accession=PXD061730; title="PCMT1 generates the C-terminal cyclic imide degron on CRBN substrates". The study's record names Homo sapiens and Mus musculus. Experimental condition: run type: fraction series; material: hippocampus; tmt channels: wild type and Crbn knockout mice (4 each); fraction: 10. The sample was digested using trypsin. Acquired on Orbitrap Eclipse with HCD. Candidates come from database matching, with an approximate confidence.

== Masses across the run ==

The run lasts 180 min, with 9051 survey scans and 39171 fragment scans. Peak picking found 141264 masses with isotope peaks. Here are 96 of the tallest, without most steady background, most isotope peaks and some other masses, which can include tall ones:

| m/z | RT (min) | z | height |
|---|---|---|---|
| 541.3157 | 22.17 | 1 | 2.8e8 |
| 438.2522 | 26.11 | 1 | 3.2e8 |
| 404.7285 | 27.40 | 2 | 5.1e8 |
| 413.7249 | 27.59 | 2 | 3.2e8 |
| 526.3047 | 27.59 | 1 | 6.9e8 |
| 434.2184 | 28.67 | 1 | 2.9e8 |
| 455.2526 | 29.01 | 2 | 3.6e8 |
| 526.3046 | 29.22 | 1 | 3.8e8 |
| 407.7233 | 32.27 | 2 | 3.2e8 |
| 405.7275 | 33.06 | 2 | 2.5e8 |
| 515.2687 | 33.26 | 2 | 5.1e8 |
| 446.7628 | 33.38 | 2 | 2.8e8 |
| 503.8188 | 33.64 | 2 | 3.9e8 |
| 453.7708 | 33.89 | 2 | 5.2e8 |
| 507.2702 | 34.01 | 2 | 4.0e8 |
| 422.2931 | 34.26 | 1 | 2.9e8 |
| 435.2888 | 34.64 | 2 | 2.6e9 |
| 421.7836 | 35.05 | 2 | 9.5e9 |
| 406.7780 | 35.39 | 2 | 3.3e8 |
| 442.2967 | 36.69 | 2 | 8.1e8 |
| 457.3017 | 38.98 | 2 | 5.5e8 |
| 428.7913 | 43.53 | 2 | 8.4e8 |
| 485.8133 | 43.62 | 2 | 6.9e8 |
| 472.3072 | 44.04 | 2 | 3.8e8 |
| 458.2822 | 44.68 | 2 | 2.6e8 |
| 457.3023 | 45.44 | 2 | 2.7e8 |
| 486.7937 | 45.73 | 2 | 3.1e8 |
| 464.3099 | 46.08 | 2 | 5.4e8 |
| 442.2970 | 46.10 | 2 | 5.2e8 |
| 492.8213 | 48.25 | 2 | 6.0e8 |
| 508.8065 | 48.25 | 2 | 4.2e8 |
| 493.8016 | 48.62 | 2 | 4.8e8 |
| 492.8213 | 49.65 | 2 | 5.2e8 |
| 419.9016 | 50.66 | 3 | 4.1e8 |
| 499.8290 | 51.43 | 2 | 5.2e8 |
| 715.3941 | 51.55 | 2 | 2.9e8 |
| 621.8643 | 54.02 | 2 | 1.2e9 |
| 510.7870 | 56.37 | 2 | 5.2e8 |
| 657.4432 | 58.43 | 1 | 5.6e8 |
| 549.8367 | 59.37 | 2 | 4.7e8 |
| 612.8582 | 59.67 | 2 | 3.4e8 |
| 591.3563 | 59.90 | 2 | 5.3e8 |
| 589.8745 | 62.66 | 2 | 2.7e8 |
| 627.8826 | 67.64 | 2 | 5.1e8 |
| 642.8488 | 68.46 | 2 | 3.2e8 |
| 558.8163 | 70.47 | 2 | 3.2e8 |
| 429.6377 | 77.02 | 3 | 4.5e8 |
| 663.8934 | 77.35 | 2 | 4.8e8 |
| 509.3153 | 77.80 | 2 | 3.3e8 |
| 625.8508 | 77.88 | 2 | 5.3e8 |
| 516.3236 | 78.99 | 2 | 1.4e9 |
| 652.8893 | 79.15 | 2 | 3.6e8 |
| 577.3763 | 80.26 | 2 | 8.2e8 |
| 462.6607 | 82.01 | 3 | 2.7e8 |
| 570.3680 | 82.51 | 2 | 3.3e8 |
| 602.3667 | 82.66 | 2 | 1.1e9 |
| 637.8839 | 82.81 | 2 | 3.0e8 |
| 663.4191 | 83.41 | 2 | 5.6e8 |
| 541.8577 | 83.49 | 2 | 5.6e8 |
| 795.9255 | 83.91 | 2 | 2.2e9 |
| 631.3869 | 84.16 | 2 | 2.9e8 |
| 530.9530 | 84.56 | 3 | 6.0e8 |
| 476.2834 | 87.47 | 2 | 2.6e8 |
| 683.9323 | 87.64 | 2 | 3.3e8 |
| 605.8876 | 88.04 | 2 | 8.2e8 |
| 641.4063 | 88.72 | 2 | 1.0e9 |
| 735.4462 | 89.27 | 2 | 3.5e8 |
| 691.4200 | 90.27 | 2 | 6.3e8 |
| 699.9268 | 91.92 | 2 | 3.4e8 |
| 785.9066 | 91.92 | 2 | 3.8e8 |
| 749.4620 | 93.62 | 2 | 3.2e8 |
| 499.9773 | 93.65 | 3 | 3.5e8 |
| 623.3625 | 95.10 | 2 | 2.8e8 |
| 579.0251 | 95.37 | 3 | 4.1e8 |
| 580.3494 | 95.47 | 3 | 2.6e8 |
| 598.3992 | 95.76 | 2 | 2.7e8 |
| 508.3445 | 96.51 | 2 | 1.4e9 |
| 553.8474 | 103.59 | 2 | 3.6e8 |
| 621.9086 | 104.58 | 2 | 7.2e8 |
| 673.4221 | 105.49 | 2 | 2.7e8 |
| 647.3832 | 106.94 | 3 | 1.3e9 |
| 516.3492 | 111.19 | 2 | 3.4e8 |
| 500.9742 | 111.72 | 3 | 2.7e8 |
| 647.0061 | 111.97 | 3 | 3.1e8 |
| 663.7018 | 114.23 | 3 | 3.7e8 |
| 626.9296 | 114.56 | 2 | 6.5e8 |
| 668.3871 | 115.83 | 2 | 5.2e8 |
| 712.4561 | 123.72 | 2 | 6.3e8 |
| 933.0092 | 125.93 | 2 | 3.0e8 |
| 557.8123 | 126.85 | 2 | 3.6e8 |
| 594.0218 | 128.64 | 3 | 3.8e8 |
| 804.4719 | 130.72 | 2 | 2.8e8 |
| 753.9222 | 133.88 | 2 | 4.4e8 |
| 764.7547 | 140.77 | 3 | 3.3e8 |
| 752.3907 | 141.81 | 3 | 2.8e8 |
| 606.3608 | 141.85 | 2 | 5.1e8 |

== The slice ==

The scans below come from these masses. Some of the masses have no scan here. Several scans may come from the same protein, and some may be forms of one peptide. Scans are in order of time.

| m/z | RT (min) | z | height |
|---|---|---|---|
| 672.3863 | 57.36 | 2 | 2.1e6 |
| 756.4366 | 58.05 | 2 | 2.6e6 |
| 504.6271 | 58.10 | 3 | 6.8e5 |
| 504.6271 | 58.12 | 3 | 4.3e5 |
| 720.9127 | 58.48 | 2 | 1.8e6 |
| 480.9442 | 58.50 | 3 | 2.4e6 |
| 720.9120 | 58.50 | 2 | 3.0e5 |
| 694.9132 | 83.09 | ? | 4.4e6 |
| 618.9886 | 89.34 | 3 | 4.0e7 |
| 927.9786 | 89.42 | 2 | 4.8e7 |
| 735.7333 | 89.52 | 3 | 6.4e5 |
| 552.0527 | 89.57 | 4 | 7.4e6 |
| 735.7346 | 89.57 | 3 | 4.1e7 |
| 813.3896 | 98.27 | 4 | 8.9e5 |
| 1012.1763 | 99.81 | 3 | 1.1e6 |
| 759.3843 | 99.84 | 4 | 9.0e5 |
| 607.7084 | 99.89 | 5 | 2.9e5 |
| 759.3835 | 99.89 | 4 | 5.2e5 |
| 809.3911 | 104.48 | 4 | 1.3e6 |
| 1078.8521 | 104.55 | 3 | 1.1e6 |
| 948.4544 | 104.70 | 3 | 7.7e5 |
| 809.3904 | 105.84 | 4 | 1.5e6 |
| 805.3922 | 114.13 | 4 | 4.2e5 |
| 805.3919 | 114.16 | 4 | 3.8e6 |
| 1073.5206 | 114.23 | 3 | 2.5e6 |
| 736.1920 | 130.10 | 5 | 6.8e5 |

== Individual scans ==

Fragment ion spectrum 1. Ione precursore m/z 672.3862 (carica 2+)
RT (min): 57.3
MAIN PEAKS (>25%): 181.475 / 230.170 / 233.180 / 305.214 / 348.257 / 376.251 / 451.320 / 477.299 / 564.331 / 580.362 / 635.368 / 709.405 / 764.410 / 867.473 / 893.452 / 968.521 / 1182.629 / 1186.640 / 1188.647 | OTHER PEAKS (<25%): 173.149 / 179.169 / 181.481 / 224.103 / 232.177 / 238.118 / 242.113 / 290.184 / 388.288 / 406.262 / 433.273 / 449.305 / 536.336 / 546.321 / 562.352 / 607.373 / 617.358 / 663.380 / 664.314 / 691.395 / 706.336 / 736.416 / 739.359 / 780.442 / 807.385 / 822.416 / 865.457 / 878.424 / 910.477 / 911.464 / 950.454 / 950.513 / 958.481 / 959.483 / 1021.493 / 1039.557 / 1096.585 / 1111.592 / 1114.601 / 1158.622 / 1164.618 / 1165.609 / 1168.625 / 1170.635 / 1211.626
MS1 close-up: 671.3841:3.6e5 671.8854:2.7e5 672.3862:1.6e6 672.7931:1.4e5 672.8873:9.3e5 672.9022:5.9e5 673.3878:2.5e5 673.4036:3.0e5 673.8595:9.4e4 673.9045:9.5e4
Best match: [+304.2071]-ATSAEEK[+304.2071], confident
Fragment annotation: 305.214 whole tag; 348.257 a1; 376.251 b1; 449.305 a2; 451.320 y1; 477.299 b2; 536.336 a3; 546.321 b3-H2O; 562.352 y2-H2O; 564.331 b3; 580.362 y2; 607.373 a4; 617.358 b4-H2O; 635.368 b4; 663.380 parent-H2O++; 691.395 y3-H2O; 709.405 y3; 736.416 a5; 764.410 b5; 780.442 y4; 865.457 a6; 867.473 y5; 893.452 b6; 950.513 y6-H2O; 968.521 y6

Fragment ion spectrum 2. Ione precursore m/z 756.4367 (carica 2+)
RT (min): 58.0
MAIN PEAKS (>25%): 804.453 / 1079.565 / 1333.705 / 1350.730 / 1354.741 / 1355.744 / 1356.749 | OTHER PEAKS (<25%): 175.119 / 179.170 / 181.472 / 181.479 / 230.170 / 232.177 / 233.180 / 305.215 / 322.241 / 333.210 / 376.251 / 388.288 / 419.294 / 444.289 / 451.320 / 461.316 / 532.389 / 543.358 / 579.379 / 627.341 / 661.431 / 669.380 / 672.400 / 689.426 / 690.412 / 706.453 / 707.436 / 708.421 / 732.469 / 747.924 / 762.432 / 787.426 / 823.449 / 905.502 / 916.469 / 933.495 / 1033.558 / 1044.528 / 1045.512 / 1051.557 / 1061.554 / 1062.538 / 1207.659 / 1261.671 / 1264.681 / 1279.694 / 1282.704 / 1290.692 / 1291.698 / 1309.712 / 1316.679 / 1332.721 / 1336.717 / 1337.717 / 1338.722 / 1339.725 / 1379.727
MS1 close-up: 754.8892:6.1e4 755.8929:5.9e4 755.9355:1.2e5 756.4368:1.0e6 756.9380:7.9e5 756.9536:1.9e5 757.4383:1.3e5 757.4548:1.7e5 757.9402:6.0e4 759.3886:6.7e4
Best match: [+304.2071]-RVEDEQK[+304.2071], confident
Fragment annotation: 305.215 whole tag; 451.320 y1; 461.316 b1; 532.389 a2; 543.358 b2-NH3; 579.379 y2; 661.431 a3; 672.400 b3-NH3; 689.426 b3; 690.412 y3-H2O; 708.421 y3; 747.924 parent-NH3++; 787.426 b4-NH3; 804.453 b4; 823.449 y4; 905.502 a5; 916.469 b5-NH3; 933.495 b5; 1033.558 y6-H2O; 1044.528 b6-NH3; 1051.557 y6; 1061.554 b6

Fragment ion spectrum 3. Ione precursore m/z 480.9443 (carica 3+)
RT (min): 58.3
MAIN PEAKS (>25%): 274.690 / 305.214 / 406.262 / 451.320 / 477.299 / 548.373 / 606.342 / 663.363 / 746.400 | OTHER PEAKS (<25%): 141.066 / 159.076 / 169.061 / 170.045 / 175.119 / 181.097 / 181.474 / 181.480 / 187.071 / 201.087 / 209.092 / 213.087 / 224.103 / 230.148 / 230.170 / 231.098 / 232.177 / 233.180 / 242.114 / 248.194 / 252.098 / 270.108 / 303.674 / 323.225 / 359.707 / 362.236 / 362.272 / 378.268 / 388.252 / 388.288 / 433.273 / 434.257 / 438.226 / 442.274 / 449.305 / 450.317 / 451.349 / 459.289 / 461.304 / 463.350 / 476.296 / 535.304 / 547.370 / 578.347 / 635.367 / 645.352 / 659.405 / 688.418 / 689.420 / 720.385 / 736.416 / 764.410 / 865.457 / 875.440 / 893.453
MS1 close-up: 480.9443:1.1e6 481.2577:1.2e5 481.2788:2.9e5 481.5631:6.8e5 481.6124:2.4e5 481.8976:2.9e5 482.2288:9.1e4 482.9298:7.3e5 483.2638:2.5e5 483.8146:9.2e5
Best match: [+304.2071]-TAEGTEPK[+304.2071], confident
Fragment annotation: 141.066 internal GT-H2O; 159.076 internal GT; 169.061 internal EG-H2O; 187.071 internal EG; 201.087 internal AE; 213.087 internal TE-H2O; 231.098 internal TE; 274.690 y2++; 305.214 whole tag; 378.268 a1; 406.262 b1; 449.305 a2; 451.320 y1; 459.289 b2-H2O; 477.299 b2; 548.373 y2; 578.347 a3; 606.342 b3; 635.367 a4; 645.352 b4-H2O; 659.405 y3-H2O; 663.363 b4; 736.416 a5; 746.400 b5-H2O; 764.410 b5; 865.457 a6; 875.440 b6-H2O; 893.453 b6

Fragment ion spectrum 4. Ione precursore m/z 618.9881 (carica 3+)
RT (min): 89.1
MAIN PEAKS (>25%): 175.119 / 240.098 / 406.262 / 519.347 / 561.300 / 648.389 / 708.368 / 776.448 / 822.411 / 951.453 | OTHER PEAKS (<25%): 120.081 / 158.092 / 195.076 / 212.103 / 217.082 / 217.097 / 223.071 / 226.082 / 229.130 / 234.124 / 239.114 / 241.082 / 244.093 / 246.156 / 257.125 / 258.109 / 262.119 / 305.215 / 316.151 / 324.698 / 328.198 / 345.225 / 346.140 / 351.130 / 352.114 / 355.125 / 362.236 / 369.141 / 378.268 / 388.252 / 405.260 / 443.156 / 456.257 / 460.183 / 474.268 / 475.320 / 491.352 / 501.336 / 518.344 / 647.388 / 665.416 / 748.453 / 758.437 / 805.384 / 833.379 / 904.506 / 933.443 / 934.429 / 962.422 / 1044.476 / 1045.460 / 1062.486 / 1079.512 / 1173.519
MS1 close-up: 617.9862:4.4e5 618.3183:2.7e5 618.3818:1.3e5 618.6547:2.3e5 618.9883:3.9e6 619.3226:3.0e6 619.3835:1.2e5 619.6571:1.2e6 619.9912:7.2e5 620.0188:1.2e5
Best match: [+304.2071]-TLEQQENFSEVAR, confident
Fragment annotation: 120.081 immonium F; 158.092 y1-NH3; 175.119 y1; 217.082 internal SE; 226.082 internal EN-H2O; 229.130 y2-NH3; 234.124 internal NF-CO; 240.098 internal EQ-H2O; 244.093 internal EN; 246.156 y2; 257.125 internal QQ; 258.109 internal EQ; 262.119 internal NF; 305.215 whole tag; 316.151 internal SEV; 328.198 y3-NH3; 345.225 y3; 378.268 a1; 406.262 b1; 456.257 y4-H2O; 474.268 y4; 491.352 a2; 501.336 b2-H2O; 519.347 b2; 561.300 y5; 648.389 b3; 708.368 y6; 748.453 a4; 758.437 b4-H2O; 776.448 b4; 805.384 y7-NH3; 822.411 y7; 904.506 b5; 933.443 y8-H2O; 934.429 y8-NH3; 951.453 y8; 1062.486 y9-NH3; 1079.512 y9

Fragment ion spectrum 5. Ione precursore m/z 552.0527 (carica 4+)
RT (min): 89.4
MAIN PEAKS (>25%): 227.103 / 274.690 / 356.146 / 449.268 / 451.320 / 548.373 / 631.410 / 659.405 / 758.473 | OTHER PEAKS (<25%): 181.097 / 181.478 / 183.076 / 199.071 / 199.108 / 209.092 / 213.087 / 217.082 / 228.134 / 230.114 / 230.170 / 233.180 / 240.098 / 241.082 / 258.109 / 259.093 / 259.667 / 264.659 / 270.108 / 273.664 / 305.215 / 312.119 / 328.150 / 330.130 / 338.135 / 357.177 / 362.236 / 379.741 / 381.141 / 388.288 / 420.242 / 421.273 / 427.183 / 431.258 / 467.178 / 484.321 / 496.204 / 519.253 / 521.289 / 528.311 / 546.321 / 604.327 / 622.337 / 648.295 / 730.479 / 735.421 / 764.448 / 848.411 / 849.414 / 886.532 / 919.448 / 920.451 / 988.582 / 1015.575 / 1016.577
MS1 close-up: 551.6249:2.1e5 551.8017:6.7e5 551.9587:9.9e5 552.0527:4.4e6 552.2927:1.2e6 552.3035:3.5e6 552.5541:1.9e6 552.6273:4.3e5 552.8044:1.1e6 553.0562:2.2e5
Best match: [+304.2071]-GSPIVQEPEEASEPK[+304.2071], confident
Fragment annotation: 199.071 internal SE-H2O; 199.108 internal EP-CO; 209.092 internal EP-H2O; 217.082 internal SE; 227.103 internal EP; 228.134 internal VQ; 230.114 internal QE-CO; 240.098 internal QE-H2O; 241.082 internal EE-H2O; 258.109 internal QE; 259.093 internal EE; 274.690 y2++; 305.215 whole tag; 312.119 internal EEA-H2O; 330.130 internal EEA; 338.135 internal EPE-H2O; 356.146 internal EPE; 357.177 internal VQE; 362.236 b1; 421.273 a2; 427.183 internal PEEA; 431.258 b2-H2O; 449.268 b2; 451.320 y1; 528.311 b3-H2O; 546.321 b3; 548.373 y2; 631.410 a4; 659.405 b4; 730.479 a5; 758.473 b5; 764.448 y4; 886.532 b6; 1015.575 b7; 1016.577 b7 isotope
Probably co-isolated: [+304.2071]-DTTIASLEETNR (3+, m/z 551.96): 519.253 y4; 521.289 b2; 622.337 b3; 648.295 y5; 735.421 b4; 848.411 y7; 919.448 y8

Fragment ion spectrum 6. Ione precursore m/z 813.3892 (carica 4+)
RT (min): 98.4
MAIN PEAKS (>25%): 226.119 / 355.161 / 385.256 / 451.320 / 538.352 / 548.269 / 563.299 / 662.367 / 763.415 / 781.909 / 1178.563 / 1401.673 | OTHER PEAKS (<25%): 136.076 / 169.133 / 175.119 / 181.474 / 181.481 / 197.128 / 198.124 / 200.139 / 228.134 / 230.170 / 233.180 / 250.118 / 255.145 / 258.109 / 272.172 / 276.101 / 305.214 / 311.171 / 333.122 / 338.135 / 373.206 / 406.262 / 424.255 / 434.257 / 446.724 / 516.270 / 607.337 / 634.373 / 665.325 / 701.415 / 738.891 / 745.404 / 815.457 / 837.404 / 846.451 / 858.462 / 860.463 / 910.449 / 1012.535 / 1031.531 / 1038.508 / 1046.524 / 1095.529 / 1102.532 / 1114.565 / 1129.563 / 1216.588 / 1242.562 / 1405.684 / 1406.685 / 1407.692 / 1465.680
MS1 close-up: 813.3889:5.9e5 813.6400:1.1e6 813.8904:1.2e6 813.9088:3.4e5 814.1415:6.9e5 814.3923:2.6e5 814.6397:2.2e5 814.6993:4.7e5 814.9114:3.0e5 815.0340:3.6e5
Best match: [+304.2071]-EEVTM[+15.9949]QGM[+15.9949]PQEPVNIEDGDNYSK[+304.2071], confident
Fragment annotation: 136.076 immonium Y; 305.214 whole tag; 311.171 internal PVN; 333.122 internal M[+15.9949]QG; 355.161 internal PQE; 406.262 a1; 424.255 internal PVNI; 434.257 b1; 451.320 y1; 538.352 y2; 563.299 b2; 634.373 a3; 662.367 b3; 665.325 internal PQEPVN; 701.415 y3; 745.404 b4-H2O; 763.415 b4; 815.457 y4; 846.451 b5-CH4SO; 910.449 b5; 1031.531 b7-CH4SO; 1038.508 b6; 1095.529 b7; 1102.532 y7; 1178.563 b8-CH4SO; 1242.562 b8

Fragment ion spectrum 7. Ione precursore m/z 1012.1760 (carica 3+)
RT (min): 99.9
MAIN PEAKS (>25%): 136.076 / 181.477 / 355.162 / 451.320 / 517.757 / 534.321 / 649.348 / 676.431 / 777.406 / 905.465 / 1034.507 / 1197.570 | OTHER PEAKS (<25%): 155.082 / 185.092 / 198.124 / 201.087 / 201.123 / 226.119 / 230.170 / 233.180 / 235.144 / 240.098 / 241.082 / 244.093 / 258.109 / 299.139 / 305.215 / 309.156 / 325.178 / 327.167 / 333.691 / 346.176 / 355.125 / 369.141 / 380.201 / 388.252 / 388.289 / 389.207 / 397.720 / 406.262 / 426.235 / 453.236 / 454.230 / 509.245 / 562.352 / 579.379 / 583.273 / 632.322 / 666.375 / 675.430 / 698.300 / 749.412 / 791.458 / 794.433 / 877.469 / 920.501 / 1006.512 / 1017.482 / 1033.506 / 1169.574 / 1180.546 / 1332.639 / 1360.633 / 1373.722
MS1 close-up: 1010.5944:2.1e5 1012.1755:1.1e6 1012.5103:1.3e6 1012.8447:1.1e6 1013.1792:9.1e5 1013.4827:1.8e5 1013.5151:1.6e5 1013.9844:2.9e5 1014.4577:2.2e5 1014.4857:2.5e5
Best match: [+304.2071]-TQDQQEYYVTTPGAEVEDPQK[+304.2071], confident
Fragment annotation: 136.076 immonium Y; 155.082 internal PG; 198.124 internal PQ-CO; 201.087 internal AE; 201.123 internal VT; 226.119 internal PQ; 240.098 internal QE-H2O; 244.093 internal QD; 258.109 internal QE; 305.215 whole tag; 327.167 internal TPGA; 355.162 internal PGAE; 406.262 b1; 451.320 y1; 454.230 internal PGAEV; 534.321 b2; 562.352 y2-NH3; 579.379 y2; 583.273 internal PGAEVE; 632.322 b3-NH3; 649.348 b3; 676.431 y3; 749.412 a4; 777.406 b4; 791.458 y4; 877.469 a5; 905.465 b5; 920.501 y5; 1006.512 a6; 1017.482 b6-NH3; 1034.507 b6; 1169.574 a7; 1180.546 b7-NH3; 1197.570 b7; 1332.639 a8; 1360.633 b8; 1373.722 y10

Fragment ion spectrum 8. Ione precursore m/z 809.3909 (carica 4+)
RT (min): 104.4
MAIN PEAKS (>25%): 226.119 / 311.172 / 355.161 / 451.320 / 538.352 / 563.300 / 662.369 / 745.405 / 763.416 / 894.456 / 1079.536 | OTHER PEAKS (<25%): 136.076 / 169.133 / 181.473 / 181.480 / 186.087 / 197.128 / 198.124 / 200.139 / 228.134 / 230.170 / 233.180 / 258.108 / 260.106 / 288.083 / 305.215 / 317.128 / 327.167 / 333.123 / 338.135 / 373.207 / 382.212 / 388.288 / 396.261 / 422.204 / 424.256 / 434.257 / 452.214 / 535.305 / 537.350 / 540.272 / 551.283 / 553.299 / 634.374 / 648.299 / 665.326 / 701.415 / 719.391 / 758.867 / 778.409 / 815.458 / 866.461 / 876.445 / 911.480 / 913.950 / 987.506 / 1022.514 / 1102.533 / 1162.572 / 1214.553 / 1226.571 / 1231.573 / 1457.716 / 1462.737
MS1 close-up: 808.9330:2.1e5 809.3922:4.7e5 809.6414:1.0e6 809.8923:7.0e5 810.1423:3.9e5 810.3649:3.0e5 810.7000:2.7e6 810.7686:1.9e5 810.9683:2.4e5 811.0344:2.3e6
Compared with scan 6, the neutral mass is about 15.99 Da lighter. Shared peaks include that scan's b2, b3, b4, y1, y2, y3, y4 and y7. Shifted by that mass: scan 6's b5 to 894.456, b6 to 1022.514, b7 to 1079.536, b8 to 1226.571.
Best match: [+304.2071]-EEVTMQGM[+15.9949]PQEPVNIEDGDNYSK[+304.2071], confident
Fragment annotation: 136.076 immonium Y; 169.133 internal PV-CO; 186.087 internal QG; 197.128 internal PV; 198.124 internal PQ-CO; 200.139 internal NI-CO; 226.119 internal PQ; 228.134 internal NI; 258.108 internal QE; 260.106 internal MQ; 288.083 internal DGD; 305.215 whole tag; 311.172 internal PVN; 317.128 internal MQG; 333.123 internal QGM[+15.9949]; 355.161 internal PQE; 424.256 internal PVNI; 434.257 b1; 451.320 y1; 452.214 internal PQEP; 535.305 a2; 538.352 y2; 551.283 internal PQEPV; 553.299 internal PVNIE; 563.300 b2; 634.374 a3; 662.369 b3; 665.326 internal PQEPVN; 701.415 y3; 745.405 b4-H2O; 763.416 b4; 815.458 y4; 866.461 a5; 876.445 b5-H2O; 894.456 b5; 987.506 y6; 1022.514 b6; 1079.536 b7; 1102.533 y7; 1162.572 b8-CH4SO; 1214.553 y8-NH3; 1226.571 b8; 1231.573 y8

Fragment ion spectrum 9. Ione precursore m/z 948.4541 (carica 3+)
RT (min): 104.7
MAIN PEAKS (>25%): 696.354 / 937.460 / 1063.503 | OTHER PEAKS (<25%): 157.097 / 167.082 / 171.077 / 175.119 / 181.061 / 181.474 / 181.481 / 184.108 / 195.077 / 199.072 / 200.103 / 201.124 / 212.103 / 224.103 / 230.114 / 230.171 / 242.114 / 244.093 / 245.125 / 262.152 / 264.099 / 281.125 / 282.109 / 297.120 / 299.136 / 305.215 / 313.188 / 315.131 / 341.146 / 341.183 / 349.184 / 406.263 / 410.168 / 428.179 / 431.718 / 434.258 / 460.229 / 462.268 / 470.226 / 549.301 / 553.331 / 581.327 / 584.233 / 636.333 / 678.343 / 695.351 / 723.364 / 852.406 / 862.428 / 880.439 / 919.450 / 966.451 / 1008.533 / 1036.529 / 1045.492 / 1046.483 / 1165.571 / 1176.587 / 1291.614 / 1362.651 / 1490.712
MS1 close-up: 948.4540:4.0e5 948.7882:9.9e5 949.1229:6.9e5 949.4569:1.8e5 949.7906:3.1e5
Best match: [+304.2071]-EFDPSGVESTQADLPNESSSLSSR, confident
Fragment annotation: 157.097 internal GV; 175.119 y1; 184.108 internal PN-CO; 200.103 internal QA; 201.124 internal SL; 212.103 internal PN; 224.103 internal PSG-H2O; 230.114 internal TQ; 242.114 internal PSG; 244.093 internal NE; 245.125 y2-NH3; 262.152 y2; 305.215 whole tag; 315.131 internal QAD; 341.146 internal PNE; 341.183 internal PSGV; 349.184 y3; 406.263 a1; 428.179 internal PNES; 434.258 b1; 462.268 y4; 470.226 internal PSGVE; 549.301 y5; 553.331 a2; 581.327 b2; 636.333 y6; 678.343 b3-H2O; 696.354 b3; 723.364 y7; 852.406 y8; 862.428 b5-H2O; 880.439 b5; 919.450 b6-H2O; 937.460 b6; 966.451 y9; 1008.533 a7; 1036.529 b7; 1045.492 y10-H2O; 1046.483 y10-NH3; 1063.503 y10; 1165.571 b8; 1176.587 y11; 1291.614 y12; 1362.651 y13; 1490.712 y14

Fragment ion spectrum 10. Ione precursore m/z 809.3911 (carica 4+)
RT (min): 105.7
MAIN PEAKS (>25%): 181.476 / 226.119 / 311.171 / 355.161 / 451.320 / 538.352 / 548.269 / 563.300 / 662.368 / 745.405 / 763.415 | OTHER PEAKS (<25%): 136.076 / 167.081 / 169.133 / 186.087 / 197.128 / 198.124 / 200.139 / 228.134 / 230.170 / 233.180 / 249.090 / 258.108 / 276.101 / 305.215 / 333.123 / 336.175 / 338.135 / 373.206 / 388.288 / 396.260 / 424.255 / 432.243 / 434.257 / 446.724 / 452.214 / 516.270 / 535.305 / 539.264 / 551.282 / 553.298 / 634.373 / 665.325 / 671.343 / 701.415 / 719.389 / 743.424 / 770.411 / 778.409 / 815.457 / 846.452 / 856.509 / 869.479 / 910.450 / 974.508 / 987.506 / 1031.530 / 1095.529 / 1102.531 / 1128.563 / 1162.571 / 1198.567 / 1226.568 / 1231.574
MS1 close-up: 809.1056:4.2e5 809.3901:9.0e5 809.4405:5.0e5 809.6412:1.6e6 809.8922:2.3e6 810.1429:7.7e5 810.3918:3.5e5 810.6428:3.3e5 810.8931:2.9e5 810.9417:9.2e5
The same precursor as scan 8. A modification may sit on another residue here, which would move the fragments between the two sites. Recurring here: scan 8's b8, y1, y2, y3, y4, y6, y7 and y8.
Best match: [+304.2071]-EEVTM[+15.9949]QGMPQEPVNIEDGDNYSK[+304.2071], confident
Fragment annotation: 136.076 immonium Y; 169.133 internal PV-CO; 186.087 internal QG; 197.128 internal PV; 198.124 internal PQ-CO; 200.139 internal NI-CO; 226.119 internal PQ; 228.134 internal NI; 249.090 internal TM[+15.9949]; 258.108 internal QE; 276.101 internal M[+15.9949]Q; 305.215 whole tag; 311.171 internal PVN; 333.123 internal M[+15.9949]QG; 355.161 internal PQE; 424.255 internal PVNI; 434.257 b1; 451.320 y1; 452.214 internal PQEP; 535.305 a2; 538.352 y2; 551.282 internal PQEPV; 553.298 internal PVNIE; 563.300 b2; 634.373 a3; 662.368 b3; 665.325 internal PQEPVN; 701.415 y3; 745.405 b4-H2O; 763.415 b4; 815.457 y4; 846.452 b5-CH4SO; 910.450 b5; 974.508 b6-CH4SO; 987.506 y6; 1031.530 b7-CH4SO; 1095.529 b7; 1102.531 y7; 1162.571 b8-CH4SO; 1226.568 b8; 1231.574 y8

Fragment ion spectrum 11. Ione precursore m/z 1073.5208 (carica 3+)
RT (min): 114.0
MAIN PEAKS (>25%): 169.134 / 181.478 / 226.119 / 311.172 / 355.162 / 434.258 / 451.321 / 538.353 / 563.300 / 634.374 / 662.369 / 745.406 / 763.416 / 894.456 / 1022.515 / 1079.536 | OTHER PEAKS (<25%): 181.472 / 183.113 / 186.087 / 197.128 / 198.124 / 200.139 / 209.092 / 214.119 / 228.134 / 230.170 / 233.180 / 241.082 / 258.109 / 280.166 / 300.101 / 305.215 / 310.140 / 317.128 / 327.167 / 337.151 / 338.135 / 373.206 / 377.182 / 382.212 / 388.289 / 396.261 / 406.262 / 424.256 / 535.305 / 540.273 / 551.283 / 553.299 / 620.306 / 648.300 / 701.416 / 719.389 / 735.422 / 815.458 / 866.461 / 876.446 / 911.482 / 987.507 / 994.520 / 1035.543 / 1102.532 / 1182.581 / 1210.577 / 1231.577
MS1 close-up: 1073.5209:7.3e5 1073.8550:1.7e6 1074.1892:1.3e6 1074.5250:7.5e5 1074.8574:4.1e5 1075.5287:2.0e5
Compared with scan 8, the neutral mass is about 15.99 Da lighter. Shared peaks include scan 8's b7, y1, y2, y3, y4, y6, y7 and y8. Moved by the same mass: scan 8's b8 to 1210.577.
Best match: [+304.2071]-EEVTMQGMPQEPVNIEDGDNYSK[+304.2071], confident
Fragment annotation: 169.134 internal PV-CO; 186.087 internal QG; 197.128 internal PV; 198.124 internal PQ-CO; 200.139 internal NI-CO; 214.119 internal VN; 226.119 internal PQ; 228.134 internal NI; 258.109 internal QE; 305.215 whole tag; 311.172 internal PVN; 317.128 internal MQG; 337.151 internal PQE-H2O; 355.162 internal PQE; 406.262 a1; 424.256 internal PVNI; 434.258 b1; 451.321 y1; 535.305 a2; 538.353 y2; 551.283 internal PQEPV; 553.299 internal PVNIE; 563.300 b2; 634.374 a3; 662.369 b3; 701.416 y3; 735.422 a4; 745.406 b4-H2O; 763.416 b4; 815.458 y4; 866.461 a5; 876.446 b5-H2O; 894.456 b5; 987.507 y6; 994.520 a6; 1022.515 b6; 1079.536 b7; 1102.532 y7; 1182.581 a8; 1210.577 b8; 1231.577 y8

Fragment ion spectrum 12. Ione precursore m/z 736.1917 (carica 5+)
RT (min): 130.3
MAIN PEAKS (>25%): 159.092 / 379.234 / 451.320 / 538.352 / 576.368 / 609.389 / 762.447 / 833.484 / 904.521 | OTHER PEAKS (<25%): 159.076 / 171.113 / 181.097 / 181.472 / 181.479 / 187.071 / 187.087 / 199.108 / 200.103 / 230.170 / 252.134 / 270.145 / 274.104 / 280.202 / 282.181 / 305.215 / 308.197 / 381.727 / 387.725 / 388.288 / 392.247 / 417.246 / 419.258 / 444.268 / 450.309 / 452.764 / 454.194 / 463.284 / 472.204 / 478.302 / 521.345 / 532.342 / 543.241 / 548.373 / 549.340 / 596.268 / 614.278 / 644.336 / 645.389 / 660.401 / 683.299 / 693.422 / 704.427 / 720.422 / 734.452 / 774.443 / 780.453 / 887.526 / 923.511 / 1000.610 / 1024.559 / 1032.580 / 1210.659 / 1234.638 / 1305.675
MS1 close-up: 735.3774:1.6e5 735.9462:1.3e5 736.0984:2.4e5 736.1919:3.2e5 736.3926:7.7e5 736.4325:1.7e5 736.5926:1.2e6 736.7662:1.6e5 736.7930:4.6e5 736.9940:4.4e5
Best match: [+304.2071]-SALWAAQSDAPPLAVAPTASDAASVTGEQASK[+304.2071], fairly confident
Fragment annotation: 159.076 internal AS; 159.092 immonium W; 171.113 internal AV; 181.097 internal PT-H2O; 187.071 internal DA; 199.108 internal PT; 200.103 internal AQ; 252.134 internal APT-H2O; 270.145 internal APT; 274.104 internal SDA; 282.181 internal PLA; 305.215 whole tag; 308.197 internal PPL; 379.234 internal APPL; 392.247 b1; 451.320 y1; 463.284 b2; 472.204 internal PTASD; 478.302 internal PPLAV; 538.352 y2; 543.241 internal PTASDA; 548.373 a3; 549.340 internal PPLAVA; 576.368 b3; 609.389 y3; 720.422 y4-NH3; 734.452 a4; 762.447 b4; 833.484 b5; 904.521 b6; 923.511 y6; 1024.559 y7; 1032.580 b7; 1210.659 y9; 1234.638 b9; 1305.675 b10

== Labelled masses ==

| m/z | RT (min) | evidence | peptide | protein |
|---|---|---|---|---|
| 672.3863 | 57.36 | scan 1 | [+304.2071]-ATSAEEK[+304.2071] | Ank2 |
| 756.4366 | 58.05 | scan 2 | [+304.2071]-RVEDEQK[+304.2071] | Ank2 |
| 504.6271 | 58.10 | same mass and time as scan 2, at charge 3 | [+304.2071]-RVEDEQK[+304.2071] | Ank2 |
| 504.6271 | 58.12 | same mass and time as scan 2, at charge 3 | [+304.2071]-RVEDEQK[+304.2071] | Ank2 |
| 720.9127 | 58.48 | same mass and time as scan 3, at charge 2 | [+304.2071]-TAEGTEPK[+304.2071] | Ank2 |
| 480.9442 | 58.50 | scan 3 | [+304.2071]-TAEGTEPK[+304.2071] | Ank2 |
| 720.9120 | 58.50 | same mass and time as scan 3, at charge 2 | [+304.2071]-TAEGTEPK[+304.2071] | Ank2 |
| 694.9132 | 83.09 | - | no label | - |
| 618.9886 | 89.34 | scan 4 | [+304.2071]-TLEQQENFSEVAR | Ank2 |
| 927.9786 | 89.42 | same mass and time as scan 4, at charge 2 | [+304.2071]-TLEQQENFSEVAR | Ank2 |
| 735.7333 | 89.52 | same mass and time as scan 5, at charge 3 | [+304.2071]-GSPIVQEPEEASEPK[+304.2071] | Ank2 |
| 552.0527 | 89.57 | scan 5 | [+304.2071]-GSPIVQEPEEASEPK[+304.2071] | Ank2 |
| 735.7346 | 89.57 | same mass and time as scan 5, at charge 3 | [+304.2071]-GSPIVQEPEEASEPK[+304.2071] | Ank2 |
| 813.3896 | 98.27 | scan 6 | [+304.2071]-EEVTM[+15.9949]QGM[+15.9949]PQEPVNIEDGDNYSK[+304.2071] | Ank2 |
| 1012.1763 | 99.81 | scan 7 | [+304.2071]-TQDQQEYYVTTPGAEVEDPQK[+304.2071] | Ank2 |
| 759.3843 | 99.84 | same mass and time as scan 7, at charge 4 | [+304.2071]-TQDQQEYYVTTPGAEVEDPQK[+304.2071] | Ank2 |
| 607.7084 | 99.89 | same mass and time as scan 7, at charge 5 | [+304.2071]-TQDQQEYYVTTPGAEVEDPQK[+304.2071] | Ank2 |
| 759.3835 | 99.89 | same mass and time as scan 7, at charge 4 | [+304.2071]-TQDQQEYYVTTPGAEVEDPQK[+304.2071] | Ank2 |
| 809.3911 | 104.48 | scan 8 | [+304.2071]-EEVTMQGM[+15.9949]PQEPVNIEDGDNYSK[+304.2071] | Ank2 |
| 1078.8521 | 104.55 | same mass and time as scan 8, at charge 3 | [+304.2071]-EEVTMQGM[+15.9949]PQEPVNIEDGDNYSK[+304.2071] | Ank2 |
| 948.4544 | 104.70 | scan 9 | [+304.2071]-EFDPSGVESTQADLPNESSSLSSR | Ank2 |
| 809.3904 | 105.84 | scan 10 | [+304.2071]-EEVTM[+15.9949]QGMPQEPVNIEDGDNYSK[+304.2071] | Ank2 |
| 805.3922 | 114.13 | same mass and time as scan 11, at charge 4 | [+304.2071]-EEVTMQGMPQEPVNIEDGDNYSK[+304.2071] | Ank2 |
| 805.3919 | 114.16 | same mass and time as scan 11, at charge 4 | [+304.2071]-EEVTMQGMPQEPVNIEDGDNYSK[+304.2071] | Ank2 |
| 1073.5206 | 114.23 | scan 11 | [+304.2071]-EEVTMQGMPQEPVNIEDGDNYSK[+304.2071] | Ank2 |
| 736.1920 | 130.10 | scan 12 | [+304.2071]-SALWAAQSDAPPLAVAPTASDAASVTGEQASK[+304.2071] | Ank2 |

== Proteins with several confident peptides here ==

- Scans 1, 2, 3, 4, 5, 6, 7, 8, 9, 10, 11 and 12: 9 peptides of Ankyrin-2 (Ank2, Q8C8R3). These scans cover residues 1324-1336, 1648-1654, 1743-1749, 2350-2357, 2786-2809, 2958-2989, 3708-3728, 3763-3777 and 3857-3879 of its 3898 residues.